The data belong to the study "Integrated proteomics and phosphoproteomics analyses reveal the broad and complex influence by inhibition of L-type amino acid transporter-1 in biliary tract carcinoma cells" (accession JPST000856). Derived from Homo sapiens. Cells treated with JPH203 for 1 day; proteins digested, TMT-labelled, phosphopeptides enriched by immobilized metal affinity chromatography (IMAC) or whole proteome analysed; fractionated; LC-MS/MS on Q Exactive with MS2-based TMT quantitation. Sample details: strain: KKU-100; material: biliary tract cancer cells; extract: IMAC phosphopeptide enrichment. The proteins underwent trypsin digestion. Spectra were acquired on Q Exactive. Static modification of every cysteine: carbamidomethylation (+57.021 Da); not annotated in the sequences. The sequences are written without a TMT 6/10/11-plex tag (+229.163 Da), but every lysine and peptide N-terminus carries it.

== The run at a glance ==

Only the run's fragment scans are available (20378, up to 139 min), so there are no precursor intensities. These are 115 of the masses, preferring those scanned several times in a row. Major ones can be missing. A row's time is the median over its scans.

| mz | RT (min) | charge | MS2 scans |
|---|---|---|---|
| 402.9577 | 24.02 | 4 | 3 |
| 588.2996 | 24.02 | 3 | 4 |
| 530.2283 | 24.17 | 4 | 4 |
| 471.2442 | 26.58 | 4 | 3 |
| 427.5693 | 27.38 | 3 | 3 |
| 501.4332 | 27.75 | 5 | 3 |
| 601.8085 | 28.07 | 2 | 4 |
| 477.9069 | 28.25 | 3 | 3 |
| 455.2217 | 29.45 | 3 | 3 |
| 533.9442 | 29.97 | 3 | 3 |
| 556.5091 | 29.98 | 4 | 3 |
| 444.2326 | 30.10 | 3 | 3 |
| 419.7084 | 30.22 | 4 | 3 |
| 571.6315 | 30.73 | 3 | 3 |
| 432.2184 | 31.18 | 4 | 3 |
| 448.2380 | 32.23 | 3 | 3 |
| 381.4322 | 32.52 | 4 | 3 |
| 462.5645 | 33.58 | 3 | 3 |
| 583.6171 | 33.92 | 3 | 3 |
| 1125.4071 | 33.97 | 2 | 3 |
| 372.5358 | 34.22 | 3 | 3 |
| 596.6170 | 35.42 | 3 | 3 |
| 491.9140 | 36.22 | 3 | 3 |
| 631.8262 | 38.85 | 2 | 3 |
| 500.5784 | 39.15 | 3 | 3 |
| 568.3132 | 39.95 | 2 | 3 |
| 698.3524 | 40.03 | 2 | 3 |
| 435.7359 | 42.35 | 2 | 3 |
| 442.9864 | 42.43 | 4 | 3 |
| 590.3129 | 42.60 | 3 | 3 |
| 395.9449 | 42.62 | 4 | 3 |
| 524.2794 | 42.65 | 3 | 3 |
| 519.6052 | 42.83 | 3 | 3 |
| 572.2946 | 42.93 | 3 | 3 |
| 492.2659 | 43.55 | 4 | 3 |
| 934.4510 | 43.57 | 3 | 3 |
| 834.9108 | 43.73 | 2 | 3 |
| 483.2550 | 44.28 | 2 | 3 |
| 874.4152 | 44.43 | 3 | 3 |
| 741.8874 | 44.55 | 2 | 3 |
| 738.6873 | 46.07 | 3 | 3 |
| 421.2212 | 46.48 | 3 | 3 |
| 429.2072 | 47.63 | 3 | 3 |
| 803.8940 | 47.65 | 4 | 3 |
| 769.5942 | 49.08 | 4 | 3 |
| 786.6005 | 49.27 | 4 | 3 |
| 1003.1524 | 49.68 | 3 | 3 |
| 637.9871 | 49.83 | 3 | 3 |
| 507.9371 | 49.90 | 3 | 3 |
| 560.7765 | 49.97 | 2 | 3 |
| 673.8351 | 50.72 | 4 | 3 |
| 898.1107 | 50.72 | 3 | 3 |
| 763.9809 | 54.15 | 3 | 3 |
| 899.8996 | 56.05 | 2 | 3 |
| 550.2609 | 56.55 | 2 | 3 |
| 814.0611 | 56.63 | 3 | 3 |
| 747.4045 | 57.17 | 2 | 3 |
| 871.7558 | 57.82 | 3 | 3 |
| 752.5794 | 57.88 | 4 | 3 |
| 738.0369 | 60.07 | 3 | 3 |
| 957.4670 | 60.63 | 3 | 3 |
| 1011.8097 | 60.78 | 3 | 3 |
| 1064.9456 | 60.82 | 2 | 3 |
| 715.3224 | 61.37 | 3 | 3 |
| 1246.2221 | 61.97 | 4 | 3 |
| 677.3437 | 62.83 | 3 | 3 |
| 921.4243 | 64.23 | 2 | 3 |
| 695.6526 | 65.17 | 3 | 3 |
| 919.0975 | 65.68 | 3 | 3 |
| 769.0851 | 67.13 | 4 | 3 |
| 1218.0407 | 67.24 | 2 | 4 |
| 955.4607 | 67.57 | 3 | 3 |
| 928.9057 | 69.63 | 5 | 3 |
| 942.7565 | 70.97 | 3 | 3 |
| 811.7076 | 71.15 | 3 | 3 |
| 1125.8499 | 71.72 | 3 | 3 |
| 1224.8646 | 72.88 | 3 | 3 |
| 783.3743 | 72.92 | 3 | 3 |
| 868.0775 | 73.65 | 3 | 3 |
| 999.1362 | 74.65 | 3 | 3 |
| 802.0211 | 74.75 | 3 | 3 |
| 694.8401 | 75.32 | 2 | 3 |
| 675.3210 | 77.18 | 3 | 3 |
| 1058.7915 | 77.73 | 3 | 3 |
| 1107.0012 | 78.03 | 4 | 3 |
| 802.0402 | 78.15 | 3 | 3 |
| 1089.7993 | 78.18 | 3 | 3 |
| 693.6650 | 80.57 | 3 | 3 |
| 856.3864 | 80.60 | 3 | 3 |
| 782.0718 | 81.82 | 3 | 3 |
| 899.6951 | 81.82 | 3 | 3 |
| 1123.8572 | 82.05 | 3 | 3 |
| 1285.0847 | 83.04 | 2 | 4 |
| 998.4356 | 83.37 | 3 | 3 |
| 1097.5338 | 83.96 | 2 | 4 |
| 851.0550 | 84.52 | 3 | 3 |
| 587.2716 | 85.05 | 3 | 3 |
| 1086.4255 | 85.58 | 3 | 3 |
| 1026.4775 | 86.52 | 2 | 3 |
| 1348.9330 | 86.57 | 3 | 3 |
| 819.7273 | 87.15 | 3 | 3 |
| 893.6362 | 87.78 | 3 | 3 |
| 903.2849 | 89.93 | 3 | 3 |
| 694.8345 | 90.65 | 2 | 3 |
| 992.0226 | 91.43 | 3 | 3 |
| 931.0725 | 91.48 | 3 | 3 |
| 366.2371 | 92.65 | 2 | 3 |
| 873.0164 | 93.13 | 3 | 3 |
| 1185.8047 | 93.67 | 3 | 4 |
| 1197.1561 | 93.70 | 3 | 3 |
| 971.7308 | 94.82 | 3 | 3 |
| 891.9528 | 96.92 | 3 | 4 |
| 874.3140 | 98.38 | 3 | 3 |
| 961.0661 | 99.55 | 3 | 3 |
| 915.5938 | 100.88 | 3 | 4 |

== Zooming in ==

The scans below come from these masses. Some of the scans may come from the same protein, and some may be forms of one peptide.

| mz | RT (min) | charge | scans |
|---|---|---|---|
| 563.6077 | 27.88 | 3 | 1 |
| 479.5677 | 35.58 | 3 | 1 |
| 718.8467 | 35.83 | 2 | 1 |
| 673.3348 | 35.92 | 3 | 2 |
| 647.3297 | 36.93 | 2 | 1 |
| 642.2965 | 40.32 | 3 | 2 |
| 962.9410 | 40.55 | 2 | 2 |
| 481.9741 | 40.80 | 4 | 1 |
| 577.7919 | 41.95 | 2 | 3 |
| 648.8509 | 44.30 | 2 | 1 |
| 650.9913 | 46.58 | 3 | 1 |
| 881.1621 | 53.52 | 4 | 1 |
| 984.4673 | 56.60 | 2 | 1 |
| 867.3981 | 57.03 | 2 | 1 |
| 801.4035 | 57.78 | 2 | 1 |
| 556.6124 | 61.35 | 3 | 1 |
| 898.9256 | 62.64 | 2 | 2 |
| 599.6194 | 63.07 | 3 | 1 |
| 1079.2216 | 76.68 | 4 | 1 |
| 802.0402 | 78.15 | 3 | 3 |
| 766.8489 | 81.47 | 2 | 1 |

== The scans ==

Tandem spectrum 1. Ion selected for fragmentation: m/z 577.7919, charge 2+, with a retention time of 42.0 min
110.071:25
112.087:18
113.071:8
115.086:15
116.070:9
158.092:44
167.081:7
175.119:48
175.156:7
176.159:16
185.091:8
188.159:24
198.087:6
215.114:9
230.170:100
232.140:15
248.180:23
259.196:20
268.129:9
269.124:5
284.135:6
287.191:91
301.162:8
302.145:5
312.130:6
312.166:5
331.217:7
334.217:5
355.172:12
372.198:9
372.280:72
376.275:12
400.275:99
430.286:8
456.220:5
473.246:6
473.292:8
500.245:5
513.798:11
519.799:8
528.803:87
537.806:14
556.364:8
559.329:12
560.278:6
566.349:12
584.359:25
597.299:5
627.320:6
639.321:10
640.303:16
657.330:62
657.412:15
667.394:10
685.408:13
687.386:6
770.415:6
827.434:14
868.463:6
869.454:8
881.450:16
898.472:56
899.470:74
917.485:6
Peak annotations:
| m/z | ion |
|---|---|
| 175.119 | y1+ |
| 232.140 | y2+ |
| 287.191 | b1+ |
| 400.275 | b2+ |
| 584.359 | b4+ |
| 685.408 | b5+ |
| 158.092 | y1-NH3+ |
| 215.114 | y2-NH3+ |
| 301.162 | y3-H3PO4+ |
| 372.198 | y4-H3PO4+ |
| 473.246 | y5-H3PO4+ |
| 560.278 | y6-H3PO4+ |
| 657.330 | y7-H3PO4+ |
| 770.415 | y8-H3PO4+ |
| 566.349 | b4-H2O+ |
| 667.394 | b5-H2O+ |
| 259.196 | a1+ |
| 372.280 | a2+ |
| 556.364 | a4+ |
| 657.412 | a5+ |
| 528.803 | p-H3PO4++ |
| 167.081 | int(PS-H2O) |
| 185.091 | int(PS) |
| 112.087 | R-NH3 immonium |
| 230.170 | tag ion |
Potential peptides:
* GLPSTAS[Phospho]GR - almost certain
Protein: Isoform 2 of Casein kinase I isoform delta (CSNK1D, P48730-2) (or a close relative)

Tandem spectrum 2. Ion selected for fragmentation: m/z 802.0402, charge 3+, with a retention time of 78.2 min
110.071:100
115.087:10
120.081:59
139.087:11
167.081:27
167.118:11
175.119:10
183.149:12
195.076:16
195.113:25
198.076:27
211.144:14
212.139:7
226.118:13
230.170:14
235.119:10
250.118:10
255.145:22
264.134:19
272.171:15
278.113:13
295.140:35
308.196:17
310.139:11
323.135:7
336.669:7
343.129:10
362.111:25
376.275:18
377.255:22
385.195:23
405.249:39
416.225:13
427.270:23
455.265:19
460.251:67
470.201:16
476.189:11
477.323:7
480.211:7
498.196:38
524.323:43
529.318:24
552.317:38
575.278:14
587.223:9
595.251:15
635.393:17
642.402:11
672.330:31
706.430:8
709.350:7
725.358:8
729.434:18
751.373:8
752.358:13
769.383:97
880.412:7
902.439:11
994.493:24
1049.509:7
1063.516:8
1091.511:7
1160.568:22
Peak annotations: no assignments
Potential peptides: unassigned

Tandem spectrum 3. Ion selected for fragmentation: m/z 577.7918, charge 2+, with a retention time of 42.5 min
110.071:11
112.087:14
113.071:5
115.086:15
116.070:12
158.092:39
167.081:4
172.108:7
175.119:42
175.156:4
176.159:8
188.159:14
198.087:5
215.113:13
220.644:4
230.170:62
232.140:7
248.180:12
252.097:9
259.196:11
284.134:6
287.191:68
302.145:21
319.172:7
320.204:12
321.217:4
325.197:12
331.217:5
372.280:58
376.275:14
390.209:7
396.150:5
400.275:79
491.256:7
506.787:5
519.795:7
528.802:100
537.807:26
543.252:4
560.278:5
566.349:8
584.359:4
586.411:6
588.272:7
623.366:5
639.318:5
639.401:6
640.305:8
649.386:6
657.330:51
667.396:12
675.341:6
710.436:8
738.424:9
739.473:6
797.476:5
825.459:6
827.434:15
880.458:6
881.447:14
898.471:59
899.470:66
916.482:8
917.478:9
The same precursor as scan 1. A modification may sit on another residue here, which would move the fragments between the two sites. Shared peaks include that scan's b1+, b2+, y1+ and y2+.
Peak annotations:
| m/z | ion |
|---|---|
| 175.119 | y1+ |
| 232.140 | y2+ |
| 319.172 | y3+ |
| 390.209 | y4+ |
| 491.256 | y5+ |
| 287.191 | b1+ |
| 400.275 | b2+ |
| 158.092 | y1-NH3+ |
| 215.113 | y2-NH3+ |
| 302.145 | y3-NH3+ |
| 560.278 | y6-H3PO4+ |
| 657.330 | y7-H3PO4+ |
| 566.349 | b4-H3PO4+ |
| 667.396 | b5-H3PO4+ |
| 825.459 | b7-H3PO4+ |
| 259.196 | a1+ |
| 372.280 | a2+ |
| 528.802 | p-H3PO4++ |
| 112.087 | R-NH3 immonium |
| 230.170 | tag ion |
Potential peptides:
* GLPS[Phospho]TASGR - more likely than not
* GLPST[Phospho]ASGR - less likely
Protein: Isoform 2 of Casein kinase I isoform delta (CSNK1D, P48730-2) (or a close relative)

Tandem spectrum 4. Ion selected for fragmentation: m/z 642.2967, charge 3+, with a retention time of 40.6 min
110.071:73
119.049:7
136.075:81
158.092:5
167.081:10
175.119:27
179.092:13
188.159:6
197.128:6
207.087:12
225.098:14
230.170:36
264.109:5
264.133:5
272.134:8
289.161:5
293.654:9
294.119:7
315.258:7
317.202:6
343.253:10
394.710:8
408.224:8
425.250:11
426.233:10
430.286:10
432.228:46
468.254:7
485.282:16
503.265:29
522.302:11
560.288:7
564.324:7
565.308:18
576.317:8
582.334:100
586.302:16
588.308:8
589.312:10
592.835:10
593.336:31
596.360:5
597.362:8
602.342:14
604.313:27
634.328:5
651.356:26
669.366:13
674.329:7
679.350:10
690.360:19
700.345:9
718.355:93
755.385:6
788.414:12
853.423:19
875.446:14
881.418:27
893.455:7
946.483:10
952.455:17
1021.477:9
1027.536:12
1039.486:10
Peak annotations:
| m/z | ion |
|---|---|
| 175.119 | y1+ |
| 289.161 | y2+ |
| 485.282 | y4+ |
| 582.334 | y5+ |
| 317.202 | b1+ |
| 432.228 | b2+ |
| 503.265 | b3+ |
| 604.313 | b4+ |
| 718.355 | b5+ |
| 881.418 | b6+ |
| 952.455 | b7+ |
| 1039.486 | b8+ |
| 158.092 | y1-NH3+ |
| 272.134 | y2-NH3+ |
| 468.254 | y4-NH3+ |
| 565.308 | y5-NH3+ |
| 651.356 | y6-H3PO4+ |
| 788.414 | y7-H3PO4+ |
| 394.710 | y7-H3PO4++ |
| 875.446 | y8-H3PO4+ |
| 946.483 | y9-H3PO4+ |
| 586.302 | b4-H2O+ |
| 700.345 | b5-H2O+ |
| 1021.477 | b8-H2O+ |
| 576.317 | a4+ |
| 690.360 | a5+ |
| 853.423 | a6+ |
| 197.128 | int(PV) |
| 207.087 | int(SH-H2O) |
| 225.098 | int(SH) |
| 408.224 | int(PPVN) |
| 110.071 | H immonium |
| 136.075 | Y immonium |
| 230.170 | tag ion |
Potential peptides:
* SDATNYASHS[Phospho]PPVNR - almost certain
Protein: AMSH-like protease (STAMBPL1, Q96FJ0)

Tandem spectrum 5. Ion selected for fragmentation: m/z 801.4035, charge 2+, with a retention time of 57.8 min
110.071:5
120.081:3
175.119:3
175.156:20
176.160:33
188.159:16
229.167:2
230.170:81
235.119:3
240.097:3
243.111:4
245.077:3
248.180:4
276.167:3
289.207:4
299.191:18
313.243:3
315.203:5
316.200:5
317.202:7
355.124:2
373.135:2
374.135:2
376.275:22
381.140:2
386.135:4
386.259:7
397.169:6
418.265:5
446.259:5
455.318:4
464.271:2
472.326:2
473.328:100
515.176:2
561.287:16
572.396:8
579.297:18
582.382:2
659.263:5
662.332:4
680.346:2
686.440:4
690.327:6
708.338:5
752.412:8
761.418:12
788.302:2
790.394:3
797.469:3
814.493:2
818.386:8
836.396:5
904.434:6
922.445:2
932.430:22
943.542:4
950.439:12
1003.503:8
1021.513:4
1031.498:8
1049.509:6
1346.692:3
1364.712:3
Peak annotations:
| m/z | ion |
|---|---|
| 376.275 | y1+ |
| 473.328 | y2+ |
| 572.396 | y3+ |
| 686.440 | y4+ |
| 814.493 | y5+ |
| 943.542 | y6+ |
| 397.169 | b1+ |
| 659.263 | b3+ |
| 788.302 | b4+ |
| 455.318 | y2-H2O+ |
| 797.469 | y5-NH3+ |
| 446.259 | b2-H3PO4+ |
| 561.287 | b3-H3PO4+ |
| 690.327 | b4-H3PO4+ |
| 818.386 | b5-H3PO4+ |
| 932.430 | b6-H3PO4+ |
| 1031.498 | b7-H3PO4+ |
| 752.412 | p-H3PO4++ |
| 355.124 | int(DEQ-H2O) |
| 373.135 | int(DEQ) |
| 120.081 | F immonium |
| 230.170 | tag ion |
Potential peptides:
* S[Phospho]FDEQNVPK - almost certain
Protein: Supervillin (SVIL, O95425)

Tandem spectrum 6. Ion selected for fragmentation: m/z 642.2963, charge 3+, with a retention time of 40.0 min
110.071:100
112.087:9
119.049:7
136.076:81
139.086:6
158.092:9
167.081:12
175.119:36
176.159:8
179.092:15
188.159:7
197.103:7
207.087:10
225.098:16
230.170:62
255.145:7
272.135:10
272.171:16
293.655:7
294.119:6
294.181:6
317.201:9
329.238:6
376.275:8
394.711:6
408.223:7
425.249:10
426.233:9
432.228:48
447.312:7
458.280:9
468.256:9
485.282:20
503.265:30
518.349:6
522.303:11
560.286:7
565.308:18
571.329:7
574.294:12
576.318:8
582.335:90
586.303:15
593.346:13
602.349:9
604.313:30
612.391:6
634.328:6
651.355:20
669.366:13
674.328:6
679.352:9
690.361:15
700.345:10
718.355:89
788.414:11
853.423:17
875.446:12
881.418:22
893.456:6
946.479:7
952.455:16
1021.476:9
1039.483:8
The same precursor as scan 4. Shared peaks include scan 4's b4+, b5+, b6+, b7+, b8+, y1+, y4+ and y5+.
Peak annotations:
| m/z | ion |
|---|---|
| 175.119 | y1+ |
| 485.282 | y4+ |
| 582.335 | y5+ |
| 317.201 | b1+ |
| 432.228 | b2+ |
| 503.265 | b3+ |
| 604.313 | b4+ |
| 718.355 | b5+ |
| 881.418 | b6+ |
| 952.455 | b7+ |
| 1039.483 | b8+ |
| 158.092 | y1-NH3+ |
| 272.135 | y2-NH3+ |
| 468.256 | y4-NH3+ |
| 565.308 | y5-NH3+ |
| 651.355 | y6-H3PO4+ |
| 788.414 | y7-H3PO4+ |
| 394.711 | y7-H3PO4++ |
| 875.446 | y8-H3PO4+ |
| 946.479 | y9-H3PO4+ |
| 586.303 | b4-H2O+ |
| 700.345 | b5-H2O+ |
| 1021.476 | b8-H2O+ |
| 576.318 | a4+ |
| 690.361 | a5+ |
| 853.423 | a6+ |
| 197.103 | int(SH-CO) |
| 207.087 | int(SH-H2O) |
| 225.098 | int(SH) |
| 294.181 | int(PPV) |
| 408.223 | int(PPVN) |
| 110.071 | H immonium |
| 112.087 | R-NH3 immonium |
| 136.076 | Y immonium |
| 230.170 | tag ion |
Potential peptides:
* SDATNYASHS[Phospho]PPVNR - almost certain
Protein: AMSH-like protease (STAMBPL1, Q96FJ0)

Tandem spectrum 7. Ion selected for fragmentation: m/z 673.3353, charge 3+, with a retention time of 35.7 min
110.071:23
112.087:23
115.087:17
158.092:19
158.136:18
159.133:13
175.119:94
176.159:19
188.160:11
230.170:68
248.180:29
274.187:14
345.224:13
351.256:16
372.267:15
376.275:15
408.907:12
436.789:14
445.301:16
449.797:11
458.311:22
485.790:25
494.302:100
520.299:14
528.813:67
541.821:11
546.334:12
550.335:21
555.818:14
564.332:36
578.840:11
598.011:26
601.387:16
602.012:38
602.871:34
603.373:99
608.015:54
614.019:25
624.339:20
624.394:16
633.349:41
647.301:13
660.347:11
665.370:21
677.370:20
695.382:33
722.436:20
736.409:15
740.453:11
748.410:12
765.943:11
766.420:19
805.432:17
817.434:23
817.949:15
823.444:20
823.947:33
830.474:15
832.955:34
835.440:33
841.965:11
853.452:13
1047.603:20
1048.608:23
Peak annotations:
| m/z | ion |
|---|---|
| 175.119 | y1+ |
| 345.224 | y3+ |
| 372.267 | b2++ |
| 436.789 | b3++ |
| 494.302 | b4++ |
| 158.092 | y1-NH3+ |
| 695.382 | y7-H3PO4+ |
| 766.420 | y8-H3PO4+ |
| 485.790 | b4-NH3++ |
| 528.813 | b5-H3PO4++ |
| 564.332 | b6-H3PO4++ |
| 112.087 | R-NH3 immonium |
| 230.170 | tag ion |
Potential peptides:
* KREDS[Phospho]APPSS[Phospho]VAR - more likely than not
* KREDS[Phospho]APPS[Phospho]SVAR - less likely
Protein: GTP-binding protein 4 (GTPBP4, Q9BZE4)

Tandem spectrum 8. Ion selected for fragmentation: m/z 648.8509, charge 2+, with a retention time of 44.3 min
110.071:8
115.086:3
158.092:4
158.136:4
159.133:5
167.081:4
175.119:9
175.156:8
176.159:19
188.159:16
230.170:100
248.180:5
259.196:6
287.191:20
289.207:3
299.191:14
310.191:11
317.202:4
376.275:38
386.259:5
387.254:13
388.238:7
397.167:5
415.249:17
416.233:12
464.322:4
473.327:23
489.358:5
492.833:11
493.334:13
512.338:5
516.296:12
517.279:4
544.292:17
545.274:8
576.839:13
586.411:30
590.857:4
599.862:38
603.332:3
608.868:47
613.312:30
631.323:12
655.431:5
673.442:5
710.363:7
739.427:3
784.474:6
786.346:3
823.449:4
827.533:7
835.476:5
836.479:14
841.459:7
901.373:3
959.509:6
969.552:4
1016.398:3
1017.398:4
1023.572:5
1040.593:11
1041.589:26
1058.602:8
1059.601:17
Peak annotations:
| m/z | ion |
|---|---|
| 376.275 | y1+ |
| 489.358 | y2+ |
| 586.411 | y3+ |
| 287.191 | b1+ |
| 415.249 | b2+ |
| 544.292 | b3+ |
| 655.431 | y4-H3PO4+ |
| 784.474 | y5-H3PO4+ |
| 613.312 | b4-H3PO4+ |
| 710.363 | b5-H3PO4+ |
| 823.449 | b6-H3PO4+ |
| 259.196 | a1+ |
| 387.254 | a2+ |
| 516.296 | a3+ |
| 599.862 | p-H3PO4++ |
| 230.170 | tag ion |
Potential peptides:
* GQES[Phospho]PLK - almost certain
Protein: Phosphatidylinositide phosphatase SAC2 (INPP5F, Q9Y2H2)

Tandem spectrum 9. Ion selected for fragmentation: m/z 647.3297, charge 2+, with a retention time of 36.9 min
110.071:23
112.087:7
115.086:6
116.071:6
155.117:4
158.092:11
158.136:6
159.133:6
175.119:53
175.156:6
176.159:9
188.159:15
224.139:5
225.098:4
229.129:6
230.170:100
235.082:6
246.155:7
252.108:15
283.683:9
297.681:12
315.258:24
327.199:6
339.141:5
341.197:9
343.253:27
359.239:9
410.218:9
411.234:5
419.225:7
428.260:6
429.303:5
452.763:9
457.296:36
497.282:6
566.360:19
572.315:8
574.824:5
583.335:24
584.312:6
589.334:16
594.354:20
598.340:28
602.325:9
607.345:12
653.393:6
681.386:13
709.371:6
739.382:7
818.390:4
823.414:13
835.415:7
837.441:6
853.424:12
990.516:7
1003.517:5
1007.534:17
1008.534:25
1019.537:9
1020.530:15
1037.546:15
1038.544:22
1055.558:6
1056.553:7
Peak annotations:
| m/z | ion |
|---|---|
| 175.119 | y1+ |
| 246.155 | y2+ |
| 359.239 | y3+ |
| 343.253 | b1+ |
| 457.296 | b2+ |
| 594.354 | b3+ |
| 681.386 | b4+ |
| 341.197 | b4++ |
| 158.092 | y1-NH3+ |
| 229.129 | y2-NH3+ |
| 428.260 | y4-H3PO4+ |
| 602.325 | y6-H3PO4+ |
| 739.382 | y7-H3PO4+ |
| 853.424 | y8-H3PO4+ |
| 837.441 | b6-H3PO4+ |
| 419.225 | b6-H3PO4++ |
| 315.258 | a1+ |
| 429.303 | a2+ |
| 566.360 | a3+ |
| 653.393 | a4+ |
| 598.340 | p-H3PO4++ |
| 225.098 | int(HS) |
| 252.108 | int(NH) |
| 339.141 | int(NHS) |
| 110.071 | H immonium |
| 112.087 | R-NH3 immonium |
| 230.170 | tag ion |
Potential peptides:
* INHSSS[Phospho]LAR - highly likely
Protein: Protein furry homolog-like (FRYL, O94915)

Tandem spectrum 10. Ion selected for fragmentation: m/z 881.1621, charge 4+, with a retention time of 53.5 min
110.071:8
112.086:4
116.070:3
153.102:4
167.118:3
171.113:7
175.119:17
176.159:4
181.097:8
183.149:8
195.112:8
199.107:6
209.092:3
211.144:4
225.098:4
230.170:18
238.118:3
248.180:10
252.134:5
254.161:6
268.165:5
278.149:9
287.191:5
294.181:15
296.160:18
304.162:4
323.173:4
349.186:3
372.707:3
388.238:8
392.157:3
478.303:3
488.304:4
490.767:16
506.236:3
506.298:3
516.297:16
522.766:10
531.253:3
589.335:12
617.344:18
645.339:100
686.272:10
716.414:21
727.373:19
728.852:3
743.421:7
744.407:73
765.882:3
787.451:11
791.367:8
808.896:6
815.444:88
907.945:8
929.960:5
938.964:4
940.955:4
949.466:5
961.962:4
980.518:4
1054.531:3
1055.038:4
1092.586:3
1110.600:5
Peak annotations:
| m/z | ion |
|---|---|
| 175.119 | y1+ |
| 304.162 | y2+ |
| 791.367 | y7+ |
| 522.766 | y9++ |
| 287.191 | b1+ |
| 388.238 | b2+ |
| 516.297 | b3+ |
| 645.339 | b4+ |
| 744.407 | b5+ |
| 815.444 | b6+ |
| 1110.600 | b9+ |
| 531.253 | y5-CH4SO+ |
| 727.373 | y7-CH4SO+ |
| 490.767 | y9-CH4SO++ |
| 961.962 | y18-H3PO4++ |
| 1092.586 | b9-H2O+ |
| 488.304 | a3+ |
| 617.344 | a4+ |
| 716.414 | a5+ |
| 787.451 | a6+ |
| 167.118 | int(PP-CO) |
| 171.113 | int(VA) |
| 181.097 | int(PT-H2O) |
| 183.149 | int(PL-CO) |
| 195.112 | int(PP) |
| 199.107 | int(PT) |
| 211.144 | int(PL) |
| 225.098 | int(SH) |
| 254.161 | int(PR) |
| 268.165 | int(VAP) |
| 278.149 | int(PPT-H2O) |
| 296.160 | int(PPT) |
| 392.157 | int(PLT[Phospho]) |
| 506.298 | int(PPTPL) |
| 110.071 | H immonium |
| 112.086 | R-NH3 immonium |
| 230.170 | tag ion |
Potential peptides:
* GTQEVAPPTPLT[Phospho]PTSHTANTS[Phospho]PRPVSGM[Oxidation]ER - less likely
* GTQEVAPPTPLT[Phospho]PTS[Phospho]HTANTSPRPVSGM[Oxidation]ER - less likely
* GTQEVAPPTPLT[Phospho]PT[Phospho]SHTANTSPRPVSGM[Oxidation]ER - less likely
* GTQEVAPPTPLT[Phospho]PTSHT[Phospho]ANTSPRPVSGM[Oxidation]ER - less likely
Protein: Isoform 2 of Casein kinase I isoform delta (CSNK1D, P48730-2) (or a close relative), if the peptide is right

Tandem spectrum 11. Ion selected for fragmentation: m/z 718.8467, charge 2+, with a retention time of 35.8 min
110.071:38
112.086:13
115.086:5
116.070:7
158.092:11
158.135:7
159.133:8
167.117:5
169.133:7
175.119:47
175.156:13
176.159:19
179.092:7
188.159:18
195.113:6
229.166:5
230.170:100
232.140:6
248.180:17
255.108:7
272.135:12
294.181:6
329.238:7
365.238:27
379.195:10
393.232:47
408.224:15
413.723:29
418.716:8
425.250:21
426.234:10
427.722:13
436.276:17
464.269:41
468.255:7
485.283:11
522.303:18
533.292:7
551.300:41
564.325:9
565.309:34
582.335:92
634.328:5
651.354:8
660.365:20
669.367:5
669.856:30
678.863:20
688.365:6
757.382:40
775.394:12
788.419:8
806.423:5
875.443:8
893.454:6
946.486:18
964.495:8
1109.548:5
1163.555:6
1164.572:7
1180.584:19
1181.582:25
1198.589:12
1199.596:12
Relative to scan 6, the neutral mass is about 488.19 Da lighter. Shared peaks include scan 6's y1+, y4+ and y5+. Shifted by that mass: scan 6's b6+ to 393.232 (b1+ here), b7+ to 464.269 (b2+ here), b8+ to 551.300 (b3+ here).
Peak annotations:
| m/z | ion |
|---|---|
| 175.119 | y1+ |
| 485.283 | y4+ |
| 582.335 | y5+ |
| 393.232 | b1+ |
| 464.269 | b2+ |
| 551.300 | b3+ |
| 688.365 | b4+ |
| 158.092 | y1-NH3+ |
| 272.135 | y2-NH3+ |
| 468.255 | y4-NH3+ |
| 565.309 | y5-NH3+ |
| 651.354 | y6-H3PO4+ |
| 788.419 | y7-H3PO4+ |
| 875.443 | y8-H3PO4+ |
| 946.486 | y9-H3PO4+ |
| 533.292 | b3-H2O+ |
| 757.382 | b5-H3PO4+ |
| 379.195 | b5-H3PO4++ |
| 427.722 | b6-H3PO4++ |
| 365.238 | a1+ |
| 436.276 | a2+ |
| 660.365 | a4+ |
| 669.856 | p-H3PO4++ |
| 167.117 | int(PP-CO) |
| 195.113 | int(PP) |
| 294.181 | int(PPV) |
| 408.224 | int(PPVN) |
| 110.071 | H immonium |
| 112.086 | R-NH3 immonium |
| 230.170 | tag ion |
Potential peptides:
* YASHS[Phospho]PPVNR - almost certain
Protein: AMSH-like protease (STAMBPL1, Q96FJ0)

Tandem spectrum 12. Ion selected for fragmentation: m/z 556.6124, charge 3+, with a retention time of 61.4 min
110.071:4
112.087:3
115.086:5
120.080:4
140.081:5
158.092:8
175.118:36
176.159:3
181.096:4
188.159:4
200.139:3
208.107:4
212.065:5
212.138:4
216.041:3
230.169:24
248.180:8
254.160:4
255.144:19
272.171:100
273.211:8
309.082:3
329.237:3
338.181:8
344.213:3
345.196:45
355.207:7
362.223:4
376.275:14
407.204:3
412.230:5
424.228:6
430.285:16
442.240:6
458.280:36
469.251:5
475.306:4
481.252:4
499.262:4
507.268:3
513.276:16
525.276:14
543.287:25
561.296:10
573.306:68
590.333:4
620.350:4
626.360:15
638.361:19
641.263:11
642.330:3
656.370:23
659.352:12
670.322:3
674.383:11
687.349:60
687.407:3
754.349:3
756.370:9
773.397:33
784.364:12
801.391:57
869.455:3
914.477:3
Peak annotations:
| m/z | ion |
|---|---|
| 175.118 | y1+ |
| 272.171 | y2+ |
| 641.263 | y5+ |
| 754.349 | y6+ |
| 345.196 | b1+ |
| 458.280 | b2+ |
| 573.306 | b3+ |
| 687.349 | b4+ |
| 801.391 | b5+ |
| 914.477 | b6+ |
| 158.092 | y1-NH3+ |
| 254.160 | y2-H2O+ |
| 255.144 | y2-NH3+ |
| 355.207 | y3-H3PO4+ |
| 442.240 | y4-H3PO4+ |
| 543.287 | y5-H3PO4+ |
| 656.370 | y6-H3PO4+ |
| 670.322 | b4-NH3+ |
| 784.364 | b5-NH3+ |
| 430.285 | a2+ |
| 659.352 | a4+ |
| 773.397 | a5+ |
| 112.087 | R-NH3 immonium |
| 230.169 | tag ion |
Potential peptides:
* DIDNNLITST[Phospho]PR - highly likely
Protein: CTD small phosphatase-like protein 2 (CTDSPL2, Q05D32)

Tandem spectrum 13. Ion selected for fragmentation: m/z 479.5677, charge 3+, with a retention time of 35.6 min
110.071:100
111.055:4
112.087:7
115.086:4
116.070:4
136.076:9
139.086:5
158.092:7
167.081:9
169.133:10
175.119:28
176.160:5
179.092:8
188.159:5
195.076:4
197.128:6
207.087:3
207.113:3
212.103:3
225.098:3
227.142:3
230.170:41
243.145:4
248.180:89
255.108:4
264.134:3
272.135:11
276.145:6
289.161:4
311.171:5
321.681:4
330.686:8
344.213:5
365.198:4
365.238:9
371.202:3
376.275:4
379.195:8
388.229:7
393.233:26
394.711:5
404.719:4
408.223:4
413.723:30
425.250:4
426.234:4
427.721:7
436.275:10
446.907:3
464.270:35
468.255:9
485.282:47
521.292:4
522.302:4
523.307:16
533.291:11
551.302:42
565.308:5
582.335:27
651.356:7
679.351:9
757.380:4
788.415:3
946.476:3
Same neutral mass as scan 11, at another charge and at about the same time. Recurring here: scan 11's b1+, b2+, b3+, y1+, y4+ and y5+.
Peak annotations:
| m/z | ion |
|---|---|
| 175.119 | y1+ |
| 289.161 | y2+ |
| 388.229 | y3+ |
| 485.282 | y4+ |
| 243.145 | y4++ |
| 582.335 | y5+ |
| 393.233 | b1+ |
| 464.270 | b2+ |
| 551.302 | b3+ |
| 158.092 | y1-NH3+ |
| 272.135 | y2-NH3+ |
| 371.202 | y3-NH3+ |
| 468.255 | y4-NH3+ |
| 565.308 | y5-NH3+ |
| 651.356 | y6-H3PO4+ |
| 788.415 | y7-H3PO4+ |
| 394.711 | y7-H3PO4++ |
| 946.476 | y9-H3PO4+ |
| 533.291 | b3-H2O+ |
| 757.380 | b5-H3PO4+ |
| 379.195 | b5-H3PO4++ |
| 427.721 | b6-H3PO4++ |
| 365.238 | a1+ |
| 436.275 | a2+ |
| 523.307 | a3+ |
| 446.907 | p-H3PO4+++ |
| 169.133 | int(PV-CO) |
| 197.128 | int(PV) |
| 207.087 | int(SH-H2O) |
| 225.098 | int(SH) |
| 311.171 | int(PVN) |
| 408.223 | int(PPVN) |
| 110.071 | H immonium |
| 112.087 | R-NH3 immonium |
| 136.076 | Y immonium |
| 230.170 | tag ion |
Potential peptides:
* YASHS[Phospho]PPVNR - almost certain
Protein: AMSH-like protease (STAMBPL1, Q96FJ0)

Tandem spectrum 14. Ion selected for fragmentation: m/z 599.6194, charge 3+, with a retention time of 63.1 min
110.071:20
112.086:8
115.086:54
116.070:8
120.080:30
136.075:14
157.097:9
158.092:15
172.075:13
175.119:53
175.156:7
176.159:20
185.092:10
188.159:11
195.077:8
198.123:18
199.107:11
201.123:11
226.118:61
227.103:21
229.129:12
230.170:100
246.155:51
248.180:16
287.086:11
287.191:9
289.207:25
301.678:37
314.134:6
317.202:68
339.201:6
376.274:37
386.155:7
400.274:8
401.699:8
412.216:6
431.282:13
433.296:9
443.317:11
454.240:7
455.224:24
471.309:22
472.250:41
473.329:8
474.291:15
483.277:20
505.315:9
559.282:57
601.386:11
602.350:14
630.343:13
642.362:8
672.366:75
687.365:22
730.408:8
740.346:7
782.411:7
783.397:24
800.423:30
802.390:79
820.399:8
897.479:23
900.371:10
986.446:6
Peak annotations:
| m/z | ion |
|---|---|
| 175.119 | y1+ |
| 246.155 | y2+ |
| 472.250 | y4+ |
| 559.282 | y5+ |
| 672.366 | y6+ |
| 800.423 | y7+ |
| 897.479 | y8+ |
| 317.202 | b1+ |
| 900.371 | b6+ |
| 158.092 | y1-NH3+ |
| 229.129 | y2-NH3+ |
| 454.240 | y4-H2O+ |
| 455.224 | y4-NH3+ |
| 782.411 | y7-H2O+ |
| 783.397 | y7-NH3+ |
| 483.277 | b3-H3PO4+ |
| 630.343 | b4-H3PO4+ |
| 687.365 | b5-H3PO4+ |
| 802.390 | b6-H3PO4+ |
| 289.207 | a1+ |
| 157.097 | int(SP-CO) |
| 185.092 | int(SP) |
| 198.123 | int(PQ-CO) |
| 199.107 | int(PE-CO) |
| 201.123 | int(LS) |
| 226.118 | int(PQ) |
| 227.103 | int(PE) |
| 314.134 | int(SPE) |
| 339.201 | int(PQL) |
| 112.086 | R-NH3 immonium |
| 120.080 | F immonium |
| 230.170 | tag ion |
Potential peptides:
* SPS[Phospho]FGDPQLSPEAR - almost certain
Protein: Supervillin (SVIL, O95425)

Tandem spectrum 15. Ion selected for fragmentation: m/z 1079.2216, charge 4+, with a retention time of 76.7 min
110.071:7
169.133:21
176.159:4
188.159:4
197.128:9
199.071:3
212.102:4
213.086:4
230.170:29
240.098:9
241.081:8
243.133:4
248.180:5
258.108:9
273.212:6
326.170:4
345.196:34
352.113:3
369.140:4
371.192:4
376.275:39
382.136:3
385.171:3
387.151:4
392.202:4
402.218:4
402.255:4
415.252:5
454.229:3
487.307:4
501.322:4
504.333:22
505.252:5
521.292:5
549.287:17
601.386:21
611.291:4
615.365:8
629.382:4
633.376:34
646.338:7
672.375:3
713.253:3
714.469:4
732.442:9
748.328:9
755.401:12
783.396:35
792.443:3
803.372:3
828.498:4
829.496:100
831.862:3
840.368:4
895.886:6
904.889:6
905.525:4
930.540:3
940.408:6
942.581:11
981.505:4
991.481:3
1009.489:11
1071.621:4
Peak annotations:
| m/z | ion |
|---|---|
| 376.275 | y1+ |
| 504.333 | y2+ |
| 633.376 | y3+ |
| 732.442 | y4+ |
| 829.496 | y5+ |
| 415.252 | y5++ |
| 942.581 | y6+ |
| 1071.621 | y7+ |
| 345.196 | b1+ |
| 402.218 | b2+ |
| 549.287 | b3+ |
| 646.338 | b4+ |
| 783.396 | b5+ |
| 392.202 | b5++ |
| 1009.489 | b7+ |
| 505.252 | b7++ |
| 611.291 | b9++ |
| 748.328 | b11++ |
| 487.307 | y2-NH3+ |
| 615.365 | y3-H2O+ |
| 991.481 | b7-H2O+ |
| 895.886 | b14-H3PO4++ |
| 521.292 | a3+ |
| 755.401 | a5+ |
| 169.133 | int(PV-CO) |
| 197.128 | int(PV) |
| 212.102 | int(NP) |
| 213.086 | int(PD) |
| 240.098 | int(EQ-H2O) |
| 243.133 | int(EI) |
| 258.108 | int(EQ) |
| 326.170 | int(PVE) |
| 369.140 | int(EQE-H2O) |
| 371.192 | int(IEQ) |
| 387.151 | int(EQE) |
| 454.229 | int(PVEQ) |
| 713.253 | int(PEPDCN) |
| 110.071 | H immonium |
| 230.170 | tag ion |
Potential peptides:
* N[Deamidated]GFPHPEPDCNPS[Phospho]EAAS[Phospho]EESNSEIEQEIPVEQK - highly likely
Protein: Nucleolar RNA helicase 2 (DDX21, Q9NR30)

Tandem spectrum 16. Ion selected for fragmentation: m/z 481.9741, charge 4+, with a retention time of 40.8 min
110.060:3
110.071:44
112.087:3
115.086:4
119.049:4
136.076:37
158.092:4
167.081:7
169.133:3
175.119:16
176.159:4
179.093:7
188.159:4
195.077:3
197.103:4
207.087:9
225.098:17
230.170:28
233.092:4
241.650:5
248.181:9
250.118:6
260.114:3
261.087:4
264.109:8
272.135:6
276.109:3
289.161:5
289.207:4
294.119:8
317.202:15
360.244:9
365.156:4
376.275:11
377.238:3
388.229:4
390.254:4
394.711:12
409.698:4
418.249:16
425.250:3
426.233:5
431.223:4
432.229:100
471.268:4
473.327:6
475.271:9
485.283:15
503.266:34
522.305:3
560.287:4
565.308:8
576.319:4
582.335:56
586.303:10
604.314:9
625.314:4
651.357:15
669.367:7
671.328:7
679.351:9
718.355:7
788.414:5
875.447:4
The same neutral mass as scan 6, in a different charge state. The peaks in common include that scan's b1+, b2+, b3+, b4+, b5+, y1+, y4+ and y5+.
Peak annotations:
| m/z | ion |
|---|---|
| 175.119 | y1+ |
| 289.161 | y2+ |
| 388.229 | y3+ |
| 485.283 | y4+ |
| 582.335 | y5+ |
| 317.202 | b1+ |
| 432.229 | b2+ |
| 503.266 | b3+ |
| 604.314 | b4+ |
| 718.355 | b5+ |
| 158.092 | y1-NH3+ |
| 272.135 | y2-NH3+ |
| 565.308 | y5-NH3+ |
| 651.357 | y6-H3PO4+ |
| 788.414 | y7-H3PO4+ |
| 394.711 | y7-H3PO4++ |
| 875.447 | y8-H3PO4+ |
| 586.303 | b4-H2O+ |
| 289.207 | a1+ |
| 475.271 | a3+ |
| 576.319 | a4+ |
| 197.103 | int(SH-CO) |
| 207.087 | int(SH-H2O) |
| 225.098 | int(SH) |
| 110.071 | H immonium |
| 112.087 | R-NH3 immonium |
| 136.076 | Y immonium |
| 230.170 | tag ion |
Potential peptides:
* SDATNYASHS[Phospho]PPVNR - highly likely
Protein: AMSH-like protease (STAMBPL1, Q96FJ0)

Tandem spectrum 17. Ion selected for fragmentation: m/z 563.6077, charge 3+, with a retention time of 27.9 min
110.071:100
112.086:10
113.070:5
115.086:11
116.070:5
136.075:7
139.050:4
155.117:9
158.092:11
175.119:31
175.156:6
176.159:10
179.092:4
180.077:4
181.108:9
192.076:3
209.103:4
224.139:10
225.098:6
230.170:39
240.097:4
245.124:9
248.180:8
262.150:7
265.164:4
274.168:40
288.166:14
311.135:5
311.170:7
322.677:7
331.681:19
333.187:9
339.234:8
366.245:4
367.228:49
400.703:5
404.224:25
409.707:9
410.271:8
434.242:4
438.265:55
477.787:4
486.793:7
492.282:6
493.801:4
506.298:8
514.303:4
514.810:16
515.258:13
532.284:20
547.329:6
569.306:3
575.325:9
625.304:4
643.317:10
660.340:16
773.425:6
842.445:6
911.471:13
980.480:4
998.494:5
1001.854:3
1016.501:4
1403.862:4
Peak annotations:
| m/z | ion |
|---|---|
| 175.119 | y1+ |
| 262.150 | y2+ |
| 333.187 | y3+ |
| 404.224 | y4+ |
| 532.284 | y5+ |
| 660.340 | y6+ |
| 773.425 | y7+ |
| 367.228 | b1+ |
| 438.265 | b2+ |
| 575.325 | b3+ |
| 288.166 | b3++ |
| 331.681 | b4++ |
| 158.092 | y1-NH3+ |
| 245.124 | y2-NH3+ |
| 515.258 | y5-NH3+ |
| 643.317 | y6-NH3+ |
| 842.445 | y8-H3PO4+ |
| 1016.501 | y10-H3PO4+ |
| 322.677 | b4-H2O++ |
| 409.707 | b6-H3PO4++ |
| 339.234 | a1+ |
| 410.271 | a2+ |
| 547.329 | a3+ |
| 181.108 | int(AH-CO) |
| 209.103 | int(AH) |
| 225.098 | int(HS) |
| 110.071 | H immonium |
| 112.086 | R-NH3 immonium |
| 230.170 | tag ion |
Potential peptides:
* HAHSSS[Phospho]LQQAASR - more likely than not
* HAHS[Phospho]SSLQQAASR - less likely
* HAHSS[Phospho]SLQQAASR - less likely
Protein: Supervillin (SVIL, O95425)

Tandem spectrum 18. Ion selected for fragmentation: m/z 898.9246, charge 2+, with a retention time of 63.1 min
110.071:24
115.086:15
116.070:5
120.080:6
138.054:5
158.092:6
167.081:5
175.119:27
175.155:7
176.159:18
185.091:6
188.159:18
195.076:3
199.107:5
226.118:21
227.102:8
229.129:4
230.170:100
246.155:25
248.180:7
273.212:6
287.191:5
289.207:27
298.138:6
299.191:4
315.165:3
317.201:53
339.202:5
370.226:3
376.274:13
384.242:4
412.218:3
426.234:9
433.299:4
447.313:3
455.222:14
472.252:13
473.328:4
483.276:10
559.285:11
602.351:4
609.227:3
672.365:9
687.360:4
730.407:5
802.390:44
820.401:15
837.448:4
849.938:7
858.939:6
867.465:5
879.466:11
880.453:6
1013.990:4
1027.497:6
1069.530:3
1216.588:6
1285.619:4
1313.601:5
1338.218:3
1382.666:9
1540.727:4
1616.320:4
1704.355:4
The same neutral mass as scan 14, at another charge and at about the same time. The peaks in common include that scan's b1+, y1+, y2+, y4+, y5+ and y6+.
Peak annotations:
| m/z | ion |
|---|---|
| 175.119 | y1+ |
| 246.155 | y2+ |
| 472.252 | y4+ |
| 559.285 | y5+ |
| 672.365 | y6+ |
| 1069.530 | y10+ |
| 1216.588 | y11+ |
| 317.201 | b1+ |
| 158.092 | y1-NH3+ |
| 229.129 | y2-NH3+ |
| 455.222 | y4-NH3+ |
| 879.466 | y8-H2O+ |
| 880.453 | y8-NH3+ |
| 1285.619 | y12-H3PO4+ |
| 1382.666 | y13-H3PO4+ |
| 483.276 | b3-H3PO4+ |
| 687.360 | b5-H3PO4+ |
| 802.390 | b6-H3PO4+ |
| 1027.497 | b8-H3PO4+ |
| 289.207 | a1+ |
| 849.938 | p-H3PO4++ |
| 167.081 | int(SP-H2O) |
| 185.091 | int(SP) |
| 199.107 | int(PE-CO) |
| 226.118 | int(PQ) |
| 227.102 | int(PE) |
| 298.138 | int(PEA) |
| 339.202 | int(PQL) |
| 426.234 | int(PQLS) |
| 120.080 | F immonium |
| 230.170 | tag ion |
Potential peptides:
* SPS[Phospho]FGDPQLSPEAR - almost certain
Protein: Supervillin (SVIL, O95425)

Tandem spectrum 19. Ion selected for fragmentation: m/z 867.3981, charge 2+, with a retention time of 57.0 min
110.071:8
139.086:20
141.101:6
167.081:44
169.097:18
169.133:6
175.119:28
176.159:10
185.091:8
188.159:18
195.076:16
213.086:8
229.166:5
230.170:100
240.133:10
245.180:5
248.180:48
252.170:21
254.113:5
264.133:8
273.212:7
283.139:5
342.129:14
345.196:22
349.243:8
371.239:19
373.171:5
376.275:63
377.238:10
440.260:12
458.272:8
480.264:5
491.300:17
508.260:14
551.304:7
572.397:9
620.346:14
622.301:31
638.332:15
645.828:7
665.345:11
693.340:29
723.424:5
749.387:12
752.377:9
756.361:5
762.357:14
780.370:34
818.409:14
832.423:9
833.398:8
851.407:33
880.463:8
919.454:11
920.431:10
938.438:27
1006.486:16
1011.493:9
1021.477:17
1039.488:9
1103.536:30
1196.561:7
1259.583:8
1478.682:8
Peak annotations:
| m/z | ion |
|---|---|
| 175.119 | y1+ |
| 371.239 | y3+ |
| 377.238 | b1+ |
| 551.304 | b3+ |
| 638.332 | b4+ |
| 880.463 | b6+ |
| 1196.561 | b9+ |
| 440.260 | y4-H3PO4+ |
| 756.361 | y7-H3PO4+ |
| 1259.583 | y12-H3PO4+ |
| 349.243 | a1+ |
| 818.409 | p-H3PO4++ |
| 230.170 | tag ion |
Potential peptides:
* FSSSIENSDS[Phospho]PVR - more likely than not
* FSSSIENS[Phospho]DSPVR - less likely
Protein: Supervillin (SVIL, O95425)

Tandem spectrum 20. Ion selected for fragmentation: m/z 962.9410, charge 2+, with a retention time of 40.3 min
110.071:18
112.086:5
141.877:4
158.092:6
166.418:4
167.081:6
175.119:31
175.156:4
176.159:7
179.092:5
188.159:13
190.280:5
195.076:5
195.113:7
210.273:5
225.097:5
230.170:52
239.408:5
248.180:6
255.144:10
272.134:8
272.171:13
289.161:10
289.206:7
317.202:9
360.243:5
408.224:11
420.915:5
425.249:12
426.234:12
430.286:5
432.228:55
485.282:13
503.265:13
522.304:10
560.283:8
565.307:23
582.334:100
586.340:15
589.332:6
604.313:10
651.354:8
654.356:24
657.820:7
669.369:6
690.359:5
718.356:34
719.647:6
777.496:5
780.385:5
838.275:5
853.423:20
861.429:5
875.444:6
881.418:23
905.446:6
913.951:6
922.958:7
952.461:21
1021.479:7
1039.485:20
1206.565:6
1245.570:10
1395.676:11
The same neutral mass as scan 16, in a different charge state. Shared peaks include that scan's b2+, b3+, b4+, b5+, y1+, y2+, y4+ and y5+.
Peak annotations:
| m/z | ion |
|---|---|
| 175.119 | y1+ |
| 289.161 | y2+ |
| 485.282 | y4+ |
| 582.334 | y5+ |
| 317.202 | b1+ |
| 432.228 | b2+ |
| 503.265 | b3+ |
| 604.313 | b4+ |
| 718.356 | b5+ |
| 881.418 | b6+ |
| 952.461 | b7+ |
| 1039.485 | b8+ |
| 158.092 | y1-NH3+ |
| 272.134 | y2-NH3+ |
| 565.307 | y5-NH3+ |
| 651.354 | y6-H3PO4+ |
| 875.444 | y8-H3PO4+ |
| 1395.676 | y13-H3PO4+ |
| 1021.479 | b8-H2O+ |
| 1245.570 | b10-H3PO4+ |
| 289.206 | a1+ |
| 690.359 | a5+ |
| 853.423 | a6+ |
| 913.951 | p-H3PO4++ |
| 195.113 | int(PP) |
| 225.097 | int(SH) |
| 408.224 | int(PPVN) |
| 110.071 | H immonium |
| 112.086 | R-NH3 immonium |
| 230.170 | tag ion |
Potential peptides:
* SDATNYASHS[Phospho]PPVNR - almost certain
Protein: AMSH-like protease (STAMBPL1, Q96FJ0)

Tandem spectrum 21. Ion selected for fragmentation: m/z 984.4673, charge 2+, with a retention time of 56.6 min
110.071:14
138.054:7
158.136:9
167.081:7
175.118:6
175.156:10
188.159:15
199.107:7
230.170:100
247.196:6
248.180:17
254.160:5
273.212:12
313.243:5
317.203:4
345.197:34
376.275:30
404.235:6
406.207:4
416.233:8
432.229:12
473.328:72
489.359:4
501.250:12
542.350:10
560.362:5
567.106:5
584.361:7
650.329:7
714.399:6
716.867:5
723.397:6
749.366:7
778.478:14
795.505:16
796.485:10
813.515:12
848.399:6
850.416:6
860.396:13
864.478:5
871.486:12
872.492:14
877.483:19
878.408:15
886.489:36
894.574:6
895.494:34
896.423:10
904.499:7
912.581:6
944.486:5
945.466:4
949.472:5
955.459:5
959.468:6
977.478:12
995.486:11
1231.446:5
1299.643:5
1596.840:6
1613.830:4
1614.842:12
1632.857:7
Peak annotations:
| m/z | ion |
|---|---|
| 376.275 | y1+ |
| 473.328 | y2+ |
| 345.197 | b1+ |
| 432.229 | b2+ |
| 542.350 | y3-H3PO4+ |
| 795.505 | y5-H3PO4+ |
| 894.574 | y6-H3PO4+ |
| 501.250 | b3-H3PO4+ |
| 749.366 | b5-H3PO4+ |
| 878.408 | b6-H3PO4+ |
| 977.478 | b7-H3PO4+ |
| 317.203 | a1+ |
| 404.235 | a2+ |
| 230.170 | tag ion |
Potential peptides:
* DSS[Phospho]FTEVPRS[Phospho]PK - about even
* DSSFT[Phospho]EVPRS[Phospho]PK - about even
Protein: Supervillin (SVIL, O95425)

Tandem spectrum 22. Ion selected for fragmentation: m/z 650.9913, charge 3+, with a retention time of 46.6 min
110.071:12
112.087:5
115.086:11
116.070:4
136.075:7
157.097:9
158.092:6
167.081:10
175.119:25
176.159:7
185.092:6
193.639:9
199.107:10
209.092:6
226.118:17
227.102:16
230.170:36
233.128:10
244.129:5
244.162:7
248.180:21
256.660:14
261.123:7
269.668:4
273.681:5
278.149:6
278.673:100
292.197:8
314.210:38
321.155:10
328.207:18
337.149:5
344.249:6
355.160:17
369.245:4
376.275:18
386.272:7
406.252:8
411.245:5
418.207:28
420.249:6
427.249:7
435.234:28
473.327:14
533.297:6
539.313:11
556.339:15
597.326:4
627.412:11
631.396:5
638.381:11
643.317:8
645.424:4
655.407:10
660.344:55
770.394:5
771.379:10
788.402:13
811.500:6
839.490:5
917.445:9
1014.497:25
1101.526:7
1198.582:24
Peak annotations:
| m/z | ion |
|---|---|
| 175.119 | y1+ |
| 435.234 | y3+ |
| 660.344 | y5+ |
| 788.402 | y6+ |
| 917.445 | y7+ |
| 1014.497 | y8+ |
| 1101.526 | y9+ |
| 1198.582 | y10+ |
| 386.272 | b1+ |
| 193.639 | b1++ |
| 244.162 | b2++ |
| 158.092 | y1-NH3+ |
| 321.155 | y2-NH3+ |
| 418.207 | y3-NH3+ |
| 643.317 | y5-NH3+ |
| 771.379 | y6-NH3+ |
| 556.339 | b3-H3PO4+ |
| 278.673 | b3-H3PO4++ |
| 655.407 | b4-H3PO4+ |
| 328.207 | b4-H3PO4++ |
| 839.490 | b6-H3PO4+ |
| 420.249 | b6-H3PO4++ |
| 533.297 | b8-H3PO4++ |
| 597.326 | b9-H3PO4++ |
| 157.097 | int(PS-CO) |
| 167.081 | int(PS-H2O) |
| 185.092 | int(PS) |
| 199.107 | int(PE-CO) |
| 209.092 | int(PE-H2O) |
| 226.118 | int(QP) |
| 227.102 | int(PE) |
| 233.128 | int(PY-CO) |
| 261.123 | int(PY) |
| 337.149 | int(PEQ-H2O) |
| 355.160 | int(PEQ) |
| 112.087 | R-NH3 immonium |
| 136.075 | Y immonium |
| 230.170 | tag ion |
Potential peptides:
* RTS[Phospho]VPSPEQPQPYR - highly likely
Protein: DENN domain-containing protein 1A (DENND1A, Q8TEH3)

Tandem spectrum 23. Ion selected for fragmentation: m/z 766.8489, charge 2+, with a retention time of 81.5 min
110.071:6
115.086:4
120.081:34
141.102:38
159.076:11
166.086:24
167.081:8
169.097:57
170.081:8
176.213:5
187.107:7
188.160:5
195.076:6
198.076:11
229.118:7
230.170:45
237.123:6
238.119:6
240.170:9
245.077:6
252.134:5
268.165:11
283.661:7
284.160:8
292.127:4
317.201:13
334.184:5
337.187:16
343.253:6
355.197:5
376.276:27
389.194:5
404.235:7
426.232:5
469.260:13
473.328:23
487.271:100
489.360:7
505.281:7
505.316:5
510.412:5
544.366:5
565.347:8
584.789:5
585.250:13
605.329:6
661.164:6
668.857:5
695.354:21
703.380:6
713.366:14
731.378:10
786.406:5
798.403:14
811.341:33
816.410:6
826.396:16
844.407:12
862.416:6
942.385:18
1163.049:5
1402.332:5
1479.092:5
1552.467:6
Peak annotations:
| m/z | ion |
|---|---|
| 166.086 | y1+ |
| 237.123 | y2+ |
| 317.201 | b1+ |
| 404.235 | b2+ |
| 585.250 | b3+ |
| 811.341 | b5+ |
| 942.385 | b6+ |
| 487.271 | b3-H3PO4+ |
| 713.366 | b5-H3PO4+ |
| 844.407 | b6-H3PO4+ |
| 268.165 | int(PAV) |
| 355.197 | int(PAVS) |
| 426.232 | int(PAVSA) |
| 120.081 | F immonium |
| 230.170 | tag ion |
Potential peptides:
* SST[Phospho]PEMPAVSAF - almost certain
Protein: HMG box transcription factor BBX (BBX, Q8WY36)

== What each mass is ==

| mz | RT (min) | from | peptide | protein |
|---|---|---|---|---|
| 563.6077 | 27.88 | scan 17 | HAHSSS[Phospho]LQQAASR (site uncertain) | SVIL |
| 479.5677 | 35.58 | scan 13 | YASHS[Phospho]PPVNR | STAMBPL1 |
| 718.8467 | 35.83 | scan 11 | YASHS[Phospho]PPVNR | STAMBPL1 |
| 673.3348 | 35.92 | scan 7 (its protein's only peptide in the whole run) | KREDS[Phospho]APPSS[Phospho]VAR (site uncertain) | GTPBP4 (rests on one peptide) |
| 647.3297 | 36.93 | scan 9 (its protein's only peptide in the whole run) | INHSSS[Phospho]LAR | FRYL (rests on one peptide) |
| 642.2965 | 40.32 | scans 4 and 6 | SDATNYASHS[Phospho]PPVNR | STAMBPL1 |
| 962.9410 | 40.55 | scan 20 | SDATNYASHS[Phospho]PPVNR | STAMBPL1 |
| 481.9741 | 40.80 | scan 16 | SDATNYASHS[Phospho]PPVNR | STAMBPL1 |
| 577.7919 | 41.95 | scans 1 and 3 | GLPSTAS[Phospho]GR | CSNK1D (or a close relative) |
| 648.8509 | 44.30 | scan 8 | GQES[Phospho]PLK | INPP5F |
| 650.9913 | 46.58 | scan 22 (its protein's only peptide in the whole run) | RTS[Phospho]VPSPEQPQPYR | DENND1A (rests on one peptide) |
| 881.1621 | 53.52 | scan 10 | GTQEVAPPTPLT[Phospho]PTSHTANTS[Phospho]PRPVSGM[Oxidation]ER (only a guess) | CSNK1D (or a close relative), if the peptide is right |
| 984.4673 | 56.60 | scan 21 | DSS[Phospho]FTEVPRS[Phospho]PK (site uncertain) | SVIL |
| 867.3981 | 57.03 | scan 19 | FSSSIENSDS[Phospho]PVR (site uncertain) | SVIL |
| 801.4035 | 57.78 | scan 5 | S[Phospho]FDEQNVPK | SVIL |
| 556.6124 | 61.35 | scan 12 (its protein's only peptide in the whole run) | DIDNNLITST[Phospho]PR | CTDSPL2 (rests on one peptide) |
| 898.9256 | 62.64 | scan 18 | SPS[Phospho]FGDPQLSPEAR | SVIL |
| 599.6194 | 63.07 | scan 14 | SPS[Phospho]FGDPQLSPEAR | SVIL |
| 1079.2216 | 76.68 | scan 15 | N[Deamidated]GFPHPEPDCNPS[Phospho]EAAS[Phospho]EESNSEIEQEIPVEQK | DDX21 |
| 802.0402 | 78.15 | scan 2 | unknown | - |
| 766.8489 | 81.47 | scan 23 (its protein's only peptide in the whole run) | SST[Phospho]PEMPAVSAF | BBX (rests on one peptide) |

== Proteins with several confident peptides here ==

- Scans 4, 6, 11, 13, 16 and 20: 2 peptides of AMSH-like protease (STAMBPL1, Q96FJ0). These scans cover residues 233-247 of its 436 residues.
- Scans 5, 14, 17, 18, 19 and 21: 5 peptides of Supervillin (SVIL, O95425). These scans cover residues 236-274, 707-715 and 911-923 of its 2214 residues.